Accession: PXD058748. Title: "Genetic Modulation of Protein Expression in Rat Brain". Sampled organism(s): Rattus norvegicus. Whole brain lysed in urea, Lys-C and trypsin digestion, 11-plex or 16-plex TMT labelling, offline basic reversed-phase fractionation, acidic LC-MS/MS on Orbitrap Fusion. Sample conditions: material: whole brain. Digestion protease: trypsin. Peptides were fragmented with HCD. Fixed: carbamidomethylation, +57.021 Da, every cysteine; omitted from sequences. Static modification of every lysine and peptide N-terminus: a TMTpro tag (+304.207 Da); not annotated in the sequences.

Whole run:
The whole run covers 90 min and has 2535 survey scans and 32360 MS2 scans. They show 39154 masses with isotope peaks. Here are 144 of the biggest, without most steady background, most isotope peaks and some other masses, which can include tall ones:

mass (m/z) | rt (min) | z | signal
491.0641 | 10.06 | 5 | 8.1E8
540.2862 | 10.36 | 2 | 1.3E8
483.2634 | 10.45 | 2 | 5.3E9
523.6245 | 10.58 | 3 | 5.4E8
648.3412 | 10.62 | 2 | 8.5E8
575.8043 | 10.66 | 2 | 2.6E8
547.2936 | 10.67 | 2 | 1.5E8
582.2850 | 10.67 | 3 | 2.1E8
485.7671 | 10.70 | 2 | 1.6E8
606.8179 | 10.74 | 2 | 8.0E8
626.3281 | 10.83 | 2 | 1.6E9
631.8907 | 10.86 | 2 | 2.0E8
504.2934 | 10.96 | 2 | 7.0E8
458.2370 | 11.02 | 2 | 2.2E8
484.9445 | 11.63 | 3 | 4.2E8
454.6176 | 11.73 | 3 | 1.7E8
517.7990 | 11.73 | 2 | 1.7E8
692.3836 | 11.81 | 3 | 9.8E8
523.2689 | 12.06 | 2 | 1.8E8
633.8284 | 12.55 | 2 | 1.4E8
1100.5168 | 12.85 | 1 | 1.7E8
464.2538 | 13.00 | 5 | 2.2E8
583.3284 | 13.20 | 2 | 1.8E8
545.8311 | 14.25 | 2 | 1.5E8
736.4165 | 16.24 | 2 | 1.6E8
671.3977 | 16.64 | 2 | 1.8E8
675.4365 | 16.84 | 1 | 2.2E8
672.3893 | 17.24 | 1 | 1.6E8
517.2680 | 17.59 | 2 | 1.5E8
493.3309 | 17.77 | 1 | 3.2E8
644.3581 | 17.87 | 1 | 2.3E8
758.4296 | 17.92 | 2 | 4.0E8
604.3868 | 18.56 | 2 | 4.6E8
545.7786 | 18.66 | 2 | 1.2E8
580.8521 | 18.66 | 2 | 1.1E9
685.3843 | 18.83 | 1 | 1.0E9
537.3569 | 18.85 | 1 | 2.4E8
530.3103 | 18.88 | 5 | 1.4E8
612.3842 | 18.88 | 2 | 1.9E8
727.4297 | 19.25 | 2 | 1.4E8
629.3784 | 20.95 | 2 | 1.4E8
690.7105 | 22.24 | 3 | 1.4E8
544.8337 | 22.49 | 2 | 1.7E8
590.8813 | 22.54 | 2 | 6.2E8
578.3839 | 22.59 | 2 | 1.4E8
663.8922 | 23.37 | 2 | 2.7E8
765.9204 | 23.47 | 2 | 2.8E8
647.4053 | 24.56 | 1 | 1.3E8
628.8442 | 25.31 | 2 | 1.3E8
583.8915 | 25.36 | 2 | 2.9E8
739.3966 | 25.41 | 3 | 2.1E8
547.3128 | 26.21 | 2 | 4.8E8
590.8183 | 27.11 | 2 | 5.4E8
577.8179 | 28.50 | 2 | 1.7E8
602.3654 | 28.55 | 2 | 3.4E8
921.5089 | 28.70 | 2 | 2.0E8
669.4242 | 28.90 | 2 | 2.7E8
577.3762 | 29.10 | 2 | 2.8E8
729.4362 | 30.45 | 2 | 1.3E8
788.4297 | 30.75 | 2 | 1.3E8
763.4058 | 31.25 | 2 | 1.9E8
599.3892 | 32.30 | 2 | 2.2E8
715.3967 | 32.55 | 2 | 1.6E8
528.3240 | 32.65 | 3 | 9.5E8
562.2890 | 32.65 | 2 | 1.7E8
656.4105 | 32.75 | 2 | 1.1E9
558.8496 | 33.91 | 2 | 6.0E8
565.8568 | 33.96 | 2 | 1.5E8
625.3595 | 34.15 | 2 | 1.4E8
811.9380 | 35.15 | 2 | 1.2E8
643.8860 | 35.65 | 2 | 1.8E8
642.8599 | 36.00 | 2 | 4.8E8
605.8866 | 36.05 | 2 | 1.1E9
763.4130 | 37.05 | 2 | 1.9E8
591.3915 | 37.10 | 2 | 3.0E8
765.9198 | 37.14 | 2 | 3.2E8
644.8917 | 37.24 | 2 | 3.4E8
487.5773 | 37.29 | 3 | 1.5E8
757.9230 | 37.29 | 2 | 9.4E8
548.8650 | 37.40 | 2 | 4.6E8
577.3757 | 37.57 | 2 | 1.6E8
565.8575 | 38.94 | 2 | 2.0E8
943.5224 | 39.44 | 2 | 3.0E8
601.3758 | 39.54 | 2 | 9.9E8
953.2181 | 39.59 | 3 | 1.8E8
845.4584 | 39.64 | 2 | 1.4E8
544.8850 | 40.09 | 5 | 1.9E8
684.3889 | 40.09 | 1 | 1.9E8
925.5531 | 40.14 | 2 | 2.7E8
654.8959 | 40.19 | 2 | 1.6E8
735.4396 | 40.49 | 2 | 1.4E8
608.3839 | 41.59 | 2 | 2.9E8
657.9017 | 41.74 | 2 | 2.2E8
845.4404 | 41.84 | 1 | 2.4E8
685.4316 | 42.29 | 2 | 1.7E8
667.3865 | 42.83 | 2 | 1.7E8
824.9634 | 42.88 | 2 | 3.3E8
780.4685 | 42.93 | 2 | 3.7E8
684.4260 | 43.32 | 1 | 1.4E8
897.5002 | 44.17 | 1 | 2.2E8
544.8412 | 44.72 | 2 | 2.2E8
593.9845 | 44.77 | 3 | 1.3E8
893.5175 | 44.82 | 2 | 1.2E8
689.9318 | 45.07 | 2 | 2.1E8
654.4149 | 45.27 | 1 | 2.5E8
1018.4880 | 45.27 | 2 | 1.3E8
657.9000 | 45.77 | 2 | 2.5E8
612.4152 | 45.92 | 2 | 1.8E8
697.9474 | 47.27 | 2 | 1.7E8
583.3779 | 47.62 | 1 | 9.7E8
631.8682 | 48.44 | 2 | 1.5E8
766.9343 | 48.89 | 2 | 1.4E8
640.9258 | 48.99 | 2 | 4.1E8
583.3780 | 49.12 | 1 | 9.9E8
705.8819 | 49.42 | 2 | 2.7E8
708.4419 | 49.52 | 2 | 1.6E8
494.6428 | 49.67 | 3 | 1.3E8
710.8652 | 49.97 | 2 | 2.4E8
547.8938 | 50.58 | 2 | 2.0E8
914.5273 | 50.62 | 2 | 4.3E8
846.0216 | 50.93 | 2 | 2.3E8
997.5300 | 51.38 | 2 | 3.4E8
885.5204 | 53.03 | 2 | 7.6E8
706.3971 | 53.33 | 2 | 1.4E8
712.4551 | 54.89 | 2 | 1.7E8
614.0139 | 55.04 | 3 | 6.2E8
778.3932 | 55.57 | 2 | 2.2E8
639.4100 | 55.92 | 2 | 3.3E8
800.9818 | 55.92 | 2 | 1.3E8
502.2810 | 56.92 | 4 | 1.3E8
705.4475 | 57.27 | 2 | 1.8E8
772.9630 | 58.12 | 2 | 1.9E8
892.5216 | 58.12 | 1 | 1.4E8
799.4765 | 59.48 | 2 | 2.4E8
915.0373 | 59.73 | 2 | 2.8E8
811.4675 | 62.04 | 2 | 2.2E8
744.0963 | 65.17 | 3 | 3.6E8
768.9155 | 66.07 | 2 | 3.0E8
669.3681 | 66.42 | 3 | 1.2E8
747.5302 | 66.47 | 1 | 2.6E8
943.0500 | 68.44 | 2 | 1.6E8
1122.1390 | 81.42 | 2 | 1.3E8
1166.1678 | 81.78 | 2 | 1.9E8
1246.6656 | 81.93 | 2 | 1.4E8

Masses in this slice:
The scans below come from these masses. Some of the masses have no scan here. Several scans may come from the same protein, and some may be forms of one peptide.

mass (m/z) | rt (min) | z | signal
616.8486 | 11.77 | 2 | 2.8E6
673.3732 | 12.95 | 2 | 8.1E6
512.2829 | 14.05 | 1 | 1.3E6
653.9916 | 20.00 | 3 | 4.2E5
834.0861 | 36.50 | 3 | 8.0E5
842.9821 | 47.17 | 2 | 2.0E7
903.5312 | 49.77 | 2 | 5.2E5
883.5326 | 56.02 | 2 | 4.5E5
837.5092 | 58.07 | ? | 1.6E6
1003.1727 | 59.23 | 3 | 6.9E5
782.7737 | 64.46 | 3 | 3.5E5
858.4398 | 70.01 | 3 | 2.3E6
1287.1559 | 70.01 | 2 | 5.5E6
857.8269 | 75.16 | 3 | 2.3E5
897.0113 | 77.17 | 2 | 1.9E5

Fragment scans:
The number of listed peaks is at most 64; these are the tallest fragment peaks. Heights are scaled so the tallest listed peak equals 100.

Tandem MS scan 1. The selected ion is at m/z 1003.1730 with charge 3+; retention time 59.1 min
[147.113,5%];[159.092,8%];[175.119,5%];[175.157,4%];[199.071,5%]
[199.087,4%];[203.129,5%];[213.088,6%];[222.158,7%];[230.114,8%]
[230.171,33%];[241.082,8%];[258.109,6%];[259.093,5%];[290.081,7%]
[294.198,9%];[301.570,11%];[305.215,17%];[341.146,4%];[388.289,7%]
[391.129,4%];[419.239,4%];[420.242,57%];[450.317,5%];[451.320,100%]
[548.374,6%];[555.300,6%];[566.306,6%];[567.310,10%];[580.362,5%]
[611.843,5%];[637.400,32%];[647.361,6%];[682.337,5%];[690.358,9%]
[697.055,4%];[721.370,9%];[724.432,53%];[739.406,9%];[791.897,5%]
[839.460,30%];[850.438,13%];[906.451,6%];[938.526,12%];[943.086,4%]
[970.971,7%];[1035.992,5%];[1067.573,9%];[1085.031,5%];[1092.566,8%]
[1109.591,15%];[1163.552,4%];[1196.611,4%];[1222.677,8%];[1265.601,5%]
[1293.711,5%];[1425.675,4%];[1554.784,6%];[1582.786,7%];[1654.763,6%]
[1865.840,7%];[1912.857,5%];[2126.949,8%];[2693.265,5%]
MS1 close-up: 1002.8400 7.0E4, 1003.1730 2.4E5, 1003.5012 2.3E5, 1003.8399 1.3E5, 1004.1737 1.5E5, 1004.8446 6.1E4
Likeliest peptide: DYRQLELACETQEEVDSWK (confidence 99%)
Peaks accounted for: y1+ (451.320), y2+ (637.400), y3+ (724.432), y4+ (839.460), y5+ (938.526), y6+ (1067.573), y7+ (1196.611), b1+ (420.242), b3+ (739.406), b6+ (1109.591), b6++ (555.300), b7+ (1222.677), b7++ (611.843), b8+ (1293.711), b8++ (647.361), b10+ (1582.786), b10++ (791.897), b12++ (906.451), b13++ (970.971), b15++ (1085.031), b4-NH3+ (850.438), b6-NH3+ (1092.566), a10+ (1554.784), int. TQ (230.114), int. EE-H2O (241.082), int. QE (258.109), int. EE (259.093), int. CE (290.081), int. CET (391.129), imm. W (159.092), whole tag (305.215)

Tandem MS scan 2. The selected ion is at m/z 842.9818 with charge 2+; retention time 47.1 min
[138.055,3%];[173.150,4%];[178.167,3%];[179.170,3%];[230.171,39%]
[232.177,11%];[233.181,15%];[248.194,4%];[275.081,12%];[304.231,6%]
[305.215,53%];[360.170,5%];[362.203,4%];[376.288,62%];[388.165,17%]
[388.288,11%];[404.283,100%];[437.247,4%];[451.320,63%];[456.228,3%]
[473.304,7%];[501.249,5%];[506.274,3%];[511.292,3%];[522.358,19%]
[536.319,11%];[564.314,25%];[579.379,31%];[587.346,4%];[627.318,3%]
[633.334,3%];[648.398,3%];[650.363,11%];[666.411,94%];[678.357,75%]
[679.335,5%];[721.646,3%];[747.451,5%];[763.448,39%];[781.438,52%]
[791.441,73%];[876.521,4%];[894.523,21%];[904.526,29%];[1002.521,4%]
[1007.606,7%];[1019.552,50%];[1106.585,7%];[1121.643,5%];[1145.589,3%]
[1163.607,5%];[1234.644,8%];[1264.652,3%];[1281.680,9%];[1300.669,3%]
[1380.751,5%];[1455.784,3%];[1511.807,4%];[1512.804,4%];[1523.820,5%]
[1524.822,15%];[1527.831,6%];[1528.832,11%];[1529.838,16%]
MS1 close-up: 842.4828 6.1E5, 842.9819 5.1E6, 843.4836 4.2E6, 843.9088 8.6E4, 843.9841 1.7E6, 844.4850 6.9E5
Likeliest peptide: VCNLIDSGAK (confidence 99%)
Peaks accounted for: y1+ (451.320), y2+ (522.358), y3+ (579.379), y4+ (666.411), y5+ (781.438), y6+ (894.523), y7+ (1007.606), y8+ (1121.643), y9+ (1281.680), b1+ (404.283), b2+ (564.314), b3+ (678.357), b4+ (791.441), b5+ (904.526), b6+ (1019.552), b7+ (1106.585), b8+ (1163.607), b9+ (1234.644), y4-H2O+ (648.398), y9-NH3+ (1264.652), b6-NH3+ (1002.521), b8-H2O+ (1145.589), a1+ (376.288), a2+ (536.319), a3+ (650.363), a4+ (763.448), int. CN (275.081), int. CNL (388.165), int. CNLI (501.249), whole tag (305.215)

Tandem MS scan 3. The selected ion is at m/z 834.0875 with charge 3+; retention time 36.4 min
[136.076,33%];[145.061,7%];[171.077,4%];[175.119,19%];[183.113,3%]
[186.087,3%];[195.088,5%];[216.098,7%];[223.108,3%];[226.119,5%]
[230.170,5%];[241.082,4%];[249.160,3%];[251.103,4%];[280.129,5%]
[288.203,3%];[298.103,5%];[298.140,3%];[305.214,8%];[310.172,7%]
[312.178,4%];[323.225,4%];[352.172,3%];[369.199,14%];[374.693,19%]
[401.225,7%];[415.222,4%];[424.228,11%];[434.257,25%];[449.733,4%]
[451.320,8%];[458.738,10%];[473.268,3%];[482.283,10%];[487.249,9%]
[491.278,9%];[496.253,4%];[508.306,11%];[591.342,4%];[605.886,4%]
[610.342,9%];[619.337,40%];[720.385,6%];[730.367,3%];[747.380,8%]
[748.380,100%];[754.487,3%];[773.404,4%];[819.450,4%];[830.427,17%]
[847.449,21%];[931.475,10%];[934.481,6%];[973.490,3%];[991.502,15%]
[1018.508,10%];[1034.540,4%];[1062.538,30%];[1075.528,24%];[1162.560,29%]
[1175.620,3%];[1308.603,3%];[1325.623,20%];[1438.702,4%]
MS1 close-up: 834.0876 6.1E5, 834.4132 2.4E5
Likeliest peptide: EGQEVSGALYSGSTGYQIGHR (confidence 99%)
Peaks accounted for: y1+ (175.119), y2+ (312.178), y3+ (369.199), y4+ (482.283), y5+ (610.342), y6+ (773.404), y7+ (830.427), y8+ (931.475), y9+ (1018.508), y10+ (1075.528), y11+ (1162.560), y12+ (1325.623), y13+ (1438.702), b1+ (434.257), b2+ (491.278), b3+ (619.337), b4+ (748.380), b5+ (847.449), b6+ (934.481), b7+ (991.502), b8+ (1062.538), b9+ (1175.620), y3-NH3+ (352.172), y12-NH3+ (1308.603), b2-H2O+ (473.268), b4-H2O+ (730.367), b7-H2O+ (973.490), a3+ (591.342), a4+ (720.385), a5+ (819.450), a8+ (1034.540), int. SG (145.061), int. GQ (186.087), int. GH (195.088), int. SGA (216.098), int. YS-CO (223.108), int. YS (251.103), imm. Y (136.076), whole tag (305.214)

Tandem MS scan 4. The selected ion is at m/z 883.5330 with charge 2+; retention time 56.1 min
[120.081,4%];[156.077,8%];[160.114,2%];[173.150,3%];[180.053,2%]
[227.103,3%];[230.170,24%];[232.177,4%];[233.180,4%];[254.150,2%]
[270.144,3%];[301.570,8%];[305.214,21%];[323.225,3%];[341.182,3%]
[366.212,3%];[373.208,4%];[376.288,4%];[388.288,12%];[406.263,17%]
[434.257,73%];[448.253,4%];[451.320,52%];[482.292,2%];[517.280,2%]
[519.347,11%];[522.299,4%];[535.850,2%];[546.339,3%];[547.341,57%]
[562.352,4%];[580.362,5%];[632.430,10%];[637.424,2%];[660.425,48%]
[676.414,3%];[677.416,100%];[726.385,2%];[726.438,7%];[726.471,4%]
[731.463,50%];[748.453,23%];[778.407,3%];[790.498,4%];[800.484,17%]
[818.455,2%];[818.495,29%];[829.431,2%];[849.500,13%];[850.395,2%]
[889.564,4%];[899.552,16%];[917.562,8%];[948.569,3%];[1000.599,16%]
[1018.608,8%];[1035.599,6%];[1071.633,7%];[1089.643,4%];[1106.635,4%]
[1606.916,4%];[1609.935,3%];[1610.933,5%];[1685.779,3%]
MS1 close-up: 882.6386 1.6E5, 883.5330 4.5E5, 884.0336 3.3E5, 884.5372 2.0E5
Likeliest peptide: ELLASVTAPEK (confidence 99%)
Peaks accounted for: y1+ (451.320), y2+ (580.362), y3+ (677.416), y4+ (748.453), y5+ (849.500), y6+ (948.569), y7+ (1035.599), y8+ (1106.635), b1+ (434.257), b2+ (547.341), b3+ (660.425), b4+ (731.463), b5+ (818.495), b6+ (917.562), b7+ (1018.608), b8+ (1089.643), y2-H2O+ (562.352), b5-H2O+ (800.484), b6-H2O+ (899.552), b7-H2O+ (1000.599), b8-H2O+ (1071.633), a1+ (406.263), a2+ (519.347), a3+ (632.430), a5+ (790.498), a6+ (889.564), int. PE (227.103), int. TAP (270.144), whole tag (305.214)

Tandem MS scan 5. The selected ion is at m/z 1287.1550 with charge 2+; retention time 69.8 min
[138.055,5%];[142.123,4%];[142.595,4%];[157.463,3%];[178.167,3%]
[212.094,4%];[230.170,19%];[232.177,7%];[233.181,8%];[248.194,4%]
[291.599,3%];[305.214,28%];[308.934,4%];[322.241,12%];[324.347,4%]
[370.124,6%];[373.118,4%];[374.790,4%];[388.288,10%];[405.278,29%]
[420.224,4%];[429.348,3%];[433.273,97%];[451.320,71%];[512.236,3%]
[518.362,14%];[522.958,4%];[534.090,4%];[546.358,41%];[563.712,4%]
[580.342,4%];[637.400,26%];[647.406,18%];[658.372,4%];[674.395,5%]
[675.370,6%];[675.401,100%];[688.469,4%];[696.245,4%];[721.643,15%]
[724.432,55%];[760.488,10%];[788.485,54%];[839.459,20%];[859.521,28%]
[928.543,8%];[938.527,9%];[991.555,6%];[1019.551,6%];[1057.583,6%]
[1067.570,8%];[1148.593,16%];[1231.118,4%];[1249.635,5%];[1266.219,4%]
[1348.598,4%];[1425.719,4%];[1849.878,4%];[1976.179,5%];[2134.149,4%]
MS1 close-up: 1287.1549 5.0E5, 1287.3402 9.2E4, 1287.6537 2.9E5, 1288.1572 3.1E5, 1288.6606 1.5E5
Against scan 1, this peptide measures about 434.20 Da lighter. Recurring here: that scan's y1+, y2+, y3+, y4+, y5+ and y6+. Moved by the same mass: scan 1's b6+ to 675.401 (b3+ here), b7+ to 788.485 (b4+ here), b8+ to 859.521 (b5+ here), b10+ to 1148.593 (b7+ here).
Likeliest peptide: QLELACETQEEVDSWK (confidence 99%)
Peaks accounted for: y1+ (451.320), y2+ (637.400), y3+ (724.432), y4+ (839.459), y5+ (938.527), y6+ (1067.570), y9+ (1425.719), b1+ (433.273), b2+ (546.358), b3+ (675.401), b4+ (788.485), b5+ (859.521), b6+ (1019.551), b7+ (1148.593), b8+ (1249.635), b13+ (1849.878), b3-NH3+ (658.372), a1+ (405.278), a2+ (518.362), a3+ (647.406), a4+ (760.488), a6+ (991.555), whole tag (305.214)

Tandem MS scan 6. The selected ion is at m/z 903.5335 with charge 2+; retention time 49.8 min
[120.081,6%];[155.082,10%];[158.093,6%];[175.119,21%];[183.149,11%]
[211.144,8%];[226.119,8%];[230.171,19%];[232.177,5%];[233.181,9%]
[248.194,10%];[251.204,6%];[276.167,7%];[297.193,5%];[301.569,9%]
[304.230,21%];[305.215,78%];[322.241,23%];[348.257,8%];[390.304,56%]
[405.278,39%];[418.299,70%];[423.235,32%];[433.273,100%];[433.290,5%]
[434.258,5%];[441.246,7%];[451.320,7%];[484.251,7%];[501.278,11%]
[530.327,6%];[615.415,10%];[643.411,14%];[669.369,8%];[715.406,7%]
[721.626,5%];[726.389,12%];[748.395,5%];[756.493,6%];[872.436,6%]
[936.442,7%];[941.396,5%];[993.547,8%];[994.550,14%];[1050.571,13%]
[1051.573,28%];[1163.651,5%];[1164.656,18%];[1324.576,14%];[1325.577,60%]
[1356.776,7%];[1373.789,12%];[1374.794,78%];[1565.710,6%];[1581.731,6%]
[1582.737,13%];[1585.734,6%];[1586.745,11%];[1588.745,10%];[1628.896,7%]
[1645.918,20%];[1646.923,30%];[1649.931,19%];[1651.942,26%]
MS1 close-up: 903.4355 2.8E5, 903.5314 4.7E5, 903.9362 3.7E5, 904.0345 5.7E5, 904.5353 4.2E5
Likeliest peptide: QPLLGPGLGPAPGATR (confidence 99%)
Peaks accounted for: y1+ (175.119), y2+ (276.167), y5+ (501.278), y7+ (669.369), y8+ (726.389), y11+ (993.547), y12+ (1050.571), y13+ (1163.651), y15+ (1373.789), b1+ (433.273), b2+ (530.327), b3+ (643.411), b4+ (756.493), y1-NH3+ (158.093), y5-NH3+ (484.251), y15-NH3+ (1356.776), a1+ (405.278), a3+ (615.415), int. GPA (226.119), whole tag (305.215)

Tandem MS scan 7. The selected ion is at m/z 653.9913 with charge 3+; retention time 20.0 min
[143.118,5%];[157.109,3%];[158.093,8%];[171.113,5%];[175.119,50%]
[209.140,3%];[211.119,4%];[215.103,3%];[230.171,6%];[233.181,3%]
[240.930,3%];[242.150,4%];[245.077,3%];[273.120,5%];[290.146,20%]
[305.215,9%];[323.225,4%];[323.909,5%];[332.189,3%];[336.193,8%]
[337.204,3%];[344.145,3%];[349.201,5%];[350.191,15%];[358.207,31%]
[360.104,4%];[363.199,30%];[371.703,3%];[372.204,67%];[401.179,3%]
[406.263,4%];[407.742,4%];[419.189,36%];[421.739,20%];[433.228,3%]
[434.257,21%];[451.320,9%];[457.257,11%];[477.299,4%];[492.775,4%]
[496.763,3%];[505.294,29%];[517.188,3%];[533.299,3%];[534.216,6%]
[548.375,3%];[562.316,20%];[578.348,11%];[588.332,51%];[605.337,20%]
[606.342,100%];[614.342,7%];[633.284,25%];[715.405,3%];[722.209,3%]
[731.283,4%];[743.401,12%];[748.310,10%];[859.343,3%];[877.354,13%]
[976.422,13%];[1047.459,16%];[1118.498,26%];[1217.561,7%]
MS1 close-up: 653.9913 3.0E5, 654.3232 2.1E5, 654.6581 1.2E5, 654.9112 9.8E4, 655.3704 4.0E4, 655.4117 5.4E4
Likeliest peptide: EATHVAAVEDVDEDR (confidence 99%)
Peaks accounted for: y1+ (175.119), y2+ (290.146), y3+ (419.189), y4+ (534.216), y5+ (633.284), y6+ (748.310), y7+ (877.354), y8+ (976.422), y9+ (1047.459), y10+ (1118.498), y11+ (1217.561), b1+ (434.257), b2+ (505.294), b3+ (606.342), b4+ (743.401), b4++ (372.204), b5++ (421.739), b6++ (457.257), b7++ (492.775), y1-H2O+ (157.109), y1-NH3+ (158.093), y2-NH3+ (273.120), y3-H2O+ (401.179), y4-NH3+ (517.188), y6-NH3+ (731.283), y7-H2O+ (859.343), b3-H2O+ (588.332), b4-H2O++ (363.199), b8-H2O++ (533.299), a1+ (406.263), a2+ (477.299), a3+ (578.348), a4+ (715.405), int. VA-CO (143.118), int. VA (171.113), int. DV (215.103), int. VAA (242.150), int. ED (245.077), int. VED (344.145), int. DED (360.104), whole tag (305.215)

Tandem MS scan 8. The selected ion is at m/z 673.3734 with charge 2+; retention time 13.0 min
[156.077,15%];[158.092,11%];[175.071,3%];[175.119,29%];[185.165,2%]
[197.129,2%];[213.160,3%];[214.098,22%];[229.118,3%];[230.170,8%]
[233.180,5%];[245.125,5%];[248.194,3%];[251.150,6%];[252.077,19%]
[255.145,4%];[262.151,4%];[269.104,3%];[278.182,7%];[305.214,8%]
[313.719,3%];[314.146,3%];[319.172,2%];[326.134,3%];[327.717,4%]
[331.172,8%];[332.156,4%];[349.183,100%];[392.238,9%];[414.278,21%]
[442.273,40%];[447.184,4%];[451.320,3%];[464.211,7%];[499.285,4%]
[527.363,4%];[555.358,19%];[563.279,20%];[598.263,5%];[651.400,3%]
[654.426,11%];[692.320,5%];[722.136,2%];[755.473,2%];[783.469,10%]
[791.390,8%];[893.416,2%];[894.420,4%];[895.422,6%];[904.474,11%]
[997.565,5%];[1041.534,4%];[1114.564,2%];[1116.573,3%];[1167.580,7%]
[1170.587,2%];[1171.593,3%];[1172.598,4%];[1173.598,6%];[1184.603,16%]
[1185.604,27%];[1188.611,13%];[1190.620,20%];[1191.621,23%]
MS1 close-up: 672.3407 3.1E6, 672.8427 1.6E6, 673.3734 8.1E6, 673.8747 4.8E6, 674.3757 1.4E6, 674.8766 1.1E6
Likeliest peptide: HLVEVDSSR (confidence 99%)
Peaks accounted for: y1+ (175.119), y2+ (262.151), y3+ (349.183), y4+ (464.211), y5+ (563.279), y6+ (692.320), y7+ (791.390), y8+ (904.474), b1+ (442.273), b2+ (555.358), b3+ (654.426), b4+ (783.469), b4++ (392.238), b6+ (997.565), b6++ (499.285), y1-NH3+ (158.092), y2-NH3+ (245.125), y3-H2O+ (331.172), y3-NH3+ (332.156), y4-NH3+ (447.184), a1+ (414.278), a2+ (527.363), a4+ (755.473), int. SS (175.071), int. LV-CO (185.165), int. LV (213.160), int. VE (229.118), whole tag (305.214)

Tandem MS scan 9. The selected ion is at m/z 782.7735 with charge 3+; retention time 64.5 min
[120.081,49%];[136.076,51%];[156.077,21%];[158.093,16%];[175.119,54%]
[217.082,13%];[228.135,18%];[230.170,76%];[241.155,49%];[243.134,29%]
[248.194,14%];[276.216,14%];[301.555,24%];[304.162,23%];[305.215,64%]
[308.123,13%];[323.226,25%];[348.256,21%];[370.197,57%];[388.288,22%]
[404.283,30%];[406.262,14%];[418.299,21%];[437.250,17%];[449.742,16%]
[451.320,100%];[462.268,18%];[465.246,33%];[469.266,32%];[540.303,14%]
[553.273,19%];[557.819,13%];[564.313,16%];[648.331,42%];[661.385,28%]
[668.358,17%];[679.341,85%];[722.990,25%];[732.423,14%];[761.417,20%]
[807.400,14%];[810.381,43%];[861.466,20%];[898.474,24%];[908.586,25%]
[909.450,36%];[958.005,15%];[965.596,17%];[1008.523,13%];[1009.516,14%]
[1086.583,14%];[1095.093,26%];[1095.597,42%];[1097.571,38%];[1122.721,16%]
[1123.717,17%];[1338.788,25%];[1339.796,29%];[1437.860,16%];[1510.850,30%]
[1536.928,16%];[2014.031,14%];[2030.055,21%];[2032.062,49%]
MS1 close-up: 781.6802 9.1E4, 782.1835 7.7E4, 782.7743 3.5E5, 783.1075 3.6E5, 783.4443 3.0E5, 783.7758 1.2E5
Likeliest peptide: CVDMVVSELTSTIRK (confidence 99%)
Peaks accounted for: y1+ (451.320), y5+ (908.586), y7+ (1122.721), y9+ (1338.788), y10+ (1437.860), y11+ (1536.928), b1+ (465.246), b2+ (564.313), b3+ (679.341), b4+ (810.381), b5+ (909.450), b6+ (1008.523), y9-NH3++ (661.385), a1+ (437.250), whole tag (305.215), y7+ isotope (1123.717), y9+ isotope (1339.796)

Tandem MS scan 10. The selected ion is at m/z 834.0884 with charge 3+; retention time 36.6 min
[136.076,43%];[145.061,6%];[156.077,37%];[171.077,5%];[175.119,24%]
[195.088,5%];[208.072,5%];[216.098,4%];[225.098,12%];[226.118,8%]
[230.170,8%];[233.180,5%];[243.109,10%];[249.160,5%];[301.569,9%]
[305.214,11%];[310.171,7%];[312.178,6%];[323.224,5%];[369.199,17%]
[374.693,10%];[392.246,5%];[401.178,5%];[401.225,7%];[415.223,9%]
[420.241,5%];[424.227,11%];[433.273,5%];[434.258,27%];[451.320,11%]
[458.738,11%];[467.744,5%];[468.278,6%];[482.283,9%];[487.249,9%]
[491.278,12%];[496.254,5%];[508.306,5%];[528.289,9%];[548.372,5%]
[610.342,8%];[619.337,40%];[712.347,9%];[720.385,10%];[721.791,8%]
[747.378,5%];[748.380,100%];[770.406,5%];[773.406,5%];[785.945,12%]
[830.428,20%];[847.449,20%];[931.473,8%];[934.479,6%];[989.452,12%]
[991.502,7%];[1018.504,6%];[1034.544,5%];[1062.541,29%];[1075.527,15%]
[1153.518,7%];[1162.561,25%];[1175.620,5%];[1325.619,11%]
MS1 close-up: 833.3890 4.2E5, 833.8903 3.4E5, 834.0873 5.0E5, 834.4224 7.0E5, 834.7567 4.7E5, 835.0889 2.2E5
The same precursor as scan 3 and at about the same time. The peaks in common include scan 3's y5+, y6+, y7+, y8+, y9+, y10+, y11+ and y12+.
Likeliest peptide: EGQEVSGALYSGSTGYQIGHR (confidence 99%)
Peaks accounted for: y1+ (175.119), y2+ (312.178), y3+ (369.199), y4+ (482.283), y5+ (610.342), y6+ (773.406), y7+ (830.428), y8+ (931.473), y9+ (1018.504), y10+ (1075.527), y11+ (1162.561), y12+ (1325.619), b1+ (434.258), b2+ (491.278), b3+ (619.337), b4+ (748.380), b5+ (847.449), b6+ (934.479), b7+ (991.502), b8+ (1062.541), b9+ (1175.620), a4+ (720.385), a8+ (1034.544), int. SG (145.061), int. GH (195.088), int. SGA (216.098), imm. Y (136.076), whole tag (305.214)

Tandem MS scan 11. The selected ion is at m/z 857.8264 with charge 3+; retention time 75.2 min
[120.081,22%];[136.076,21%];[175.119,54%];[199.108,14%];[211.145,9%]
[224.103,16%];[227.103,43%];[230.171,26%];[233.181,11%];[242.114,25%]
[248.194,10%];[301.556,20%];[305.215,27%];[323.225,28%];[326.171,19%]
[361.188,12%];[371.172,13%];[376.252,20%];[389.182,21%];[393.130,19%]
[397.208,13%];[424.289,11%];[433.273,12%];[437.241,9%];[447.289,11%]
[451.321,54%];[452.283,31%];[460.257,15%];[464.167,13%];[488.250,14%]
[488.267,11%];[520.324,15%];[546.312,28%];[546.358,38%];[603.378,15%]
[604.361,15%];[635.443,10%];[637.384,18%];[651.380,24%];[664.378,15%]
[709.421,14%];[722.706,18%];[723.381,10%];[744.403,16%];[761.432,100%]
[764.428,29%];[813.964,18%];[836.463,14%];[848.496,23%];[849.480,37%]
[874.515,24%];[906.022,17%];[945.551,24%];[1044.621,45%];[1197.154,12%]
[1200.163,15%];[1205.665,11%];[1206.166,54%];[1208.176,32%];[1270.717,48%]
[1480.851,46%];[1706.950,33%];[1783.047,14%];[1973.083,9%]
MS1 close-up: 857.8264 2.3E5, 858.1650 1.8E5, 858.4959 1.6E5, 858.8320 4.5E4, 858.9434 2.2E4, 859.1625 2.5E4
Likeliest peptide: QLYRPEPLPEVALPGSFVVR (confidence 99%)
Peaks accounted for: y1+ (175.119), y4+ (520.324), y6+ (664.378), y7+ (761.432), y8+ (874.515), y9+ (945.551), y10+ (1044.621), y12+ (1270.717), y14+ (1480.851), y16+ (1706.950), b1+ (433.273), b2+ (546.358), b3+ (709.421), b6++ (546.312), b8++ (651.380), b10++ (764.428), b11++ (813.964), b12++ (849.480), b13++ (906.022), y7-NH3+ (744.403), b4-NH3+ (848.496), int. PE-CO (199.108), int. PL (211.145), int. PGS-H2O (224.103), int. PE (227.103), int. PGS (242.114), int. PEV (326.171), int. PGSF (389.182), int. PEVA (397.208), int. PEPL (437.241), int. PGSFV (488.250), imm. F (120.081), imm. Y (136.076), whole tag (305.215)

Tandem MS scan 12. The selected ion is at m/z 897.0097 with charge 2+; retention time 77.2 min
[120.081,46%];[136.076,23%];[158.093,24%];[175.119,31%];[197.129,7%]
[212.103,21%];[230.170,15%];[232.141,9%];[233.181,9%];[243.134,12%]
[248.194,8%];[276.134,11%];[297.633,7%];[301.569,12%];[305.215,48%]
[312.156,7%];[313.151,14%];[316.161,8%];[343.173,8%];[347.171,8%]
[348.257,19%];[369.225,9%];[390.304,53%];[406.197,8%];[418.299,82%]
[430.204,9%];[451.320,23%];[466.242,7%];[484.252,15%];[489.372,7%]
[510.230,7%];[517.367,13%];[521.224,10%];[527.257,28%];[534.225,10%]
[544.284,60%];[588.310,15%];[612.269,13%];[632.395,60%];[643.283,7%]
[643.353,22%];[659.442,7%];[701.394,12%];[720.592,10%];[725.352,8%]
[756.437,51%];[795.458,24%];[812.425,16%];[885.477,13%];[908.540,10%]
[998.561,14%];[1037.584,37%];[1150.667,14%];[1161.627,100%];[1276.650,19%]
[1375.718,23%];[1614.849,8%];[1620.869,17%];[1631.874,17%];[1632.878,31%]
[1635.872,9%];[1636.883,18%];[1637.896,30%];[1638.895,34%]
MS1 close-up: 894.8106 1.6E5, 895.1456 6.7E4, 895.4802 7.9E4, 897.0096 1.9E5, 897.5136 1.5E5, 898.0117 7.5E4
Likeliest peptide: LVDYLEIVPNTGR (confidence 99%)
Peaks accounted for: y1+ (175.119), y2+ (232.141), y5+ (544.284), y6+ (643.353), y7+ (756.437), y8+ (885.477), y9+ (998.561), y10+ (1161.627), y11+ (1276.650), y12+ (1375.718), b1+ (418.299), b2+ (517.367), b3+ (632.395), b4+ (795.458), b5+ (908.540), b6+ (1037.584), b7+ (1150.667), y1-NH3+ (158.093), y3-NH3+ (316.161), y4-NH3+ (430.204), y5-NH3+ (527.257), a1+ (390.304), a2+ (489.372), int. VP (197.129), int. PN (212.103), int. LE (243.134), int. PNT (313.151), int. YLE (406.197), int. DYLE (521.224), imm. Y (136.076), whole tag (305.215)

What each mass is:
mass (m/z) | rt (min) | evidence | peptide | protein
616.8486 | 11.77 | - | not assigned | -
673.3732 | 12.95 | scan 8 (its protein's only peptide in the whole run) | HLVEVDSSR | Lmnb2 (rests on one peptide)
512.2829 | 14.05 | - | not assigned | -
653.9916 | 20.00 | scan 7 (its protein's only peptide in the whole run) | EATHVAAVEDVDEDR | Ahctf1 (rests on one peptide)
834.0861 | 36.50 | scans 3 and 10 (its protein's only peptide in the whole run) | EGQEVSGALYSGSTGYQIGHR | Fam234a (rests on one peptide)
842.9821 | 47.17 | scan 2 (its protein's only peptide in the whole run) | VCNLIDSGAK | Aldh6a1 (rests on one peptide)
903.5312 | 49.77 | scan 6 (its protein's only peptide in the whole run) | QPLLGPGLGPAPGATR | Slc49a4 (rests on one peptide)
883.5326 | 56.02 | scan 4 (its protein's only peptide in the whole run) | ELLASVTAPEK | Serpinf1 (rests on one peptide)
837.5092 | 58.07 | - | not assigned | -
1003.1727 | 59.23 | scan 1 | DYRQLELACETQEEVDSWK | Dnm1
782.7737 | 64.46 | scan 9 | CVDMVVSELTSTIRK | Dnm1
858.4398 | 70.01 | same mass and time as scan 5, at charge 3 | QLELACETQEEVDSWK | Dnm1
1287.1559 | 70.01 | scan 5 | QLELACETQEEVDSWK | Dnm1
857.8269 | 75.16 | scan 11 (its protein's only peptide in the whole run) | QLYRPEPLPEVALPGSFVVR | Dchs1 (rests on one peptide)
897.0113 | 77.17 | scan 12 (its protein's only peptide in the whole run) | LVDYLEIVPNTGR | Fbxw8 (rests on one peptide)

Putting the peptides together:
- Scans 1, 5 and 9: 3 peptides of Dynamin-1 (Dnm1, P21575). These scans cover residues 427-441 and 599-617 of its 864 residues.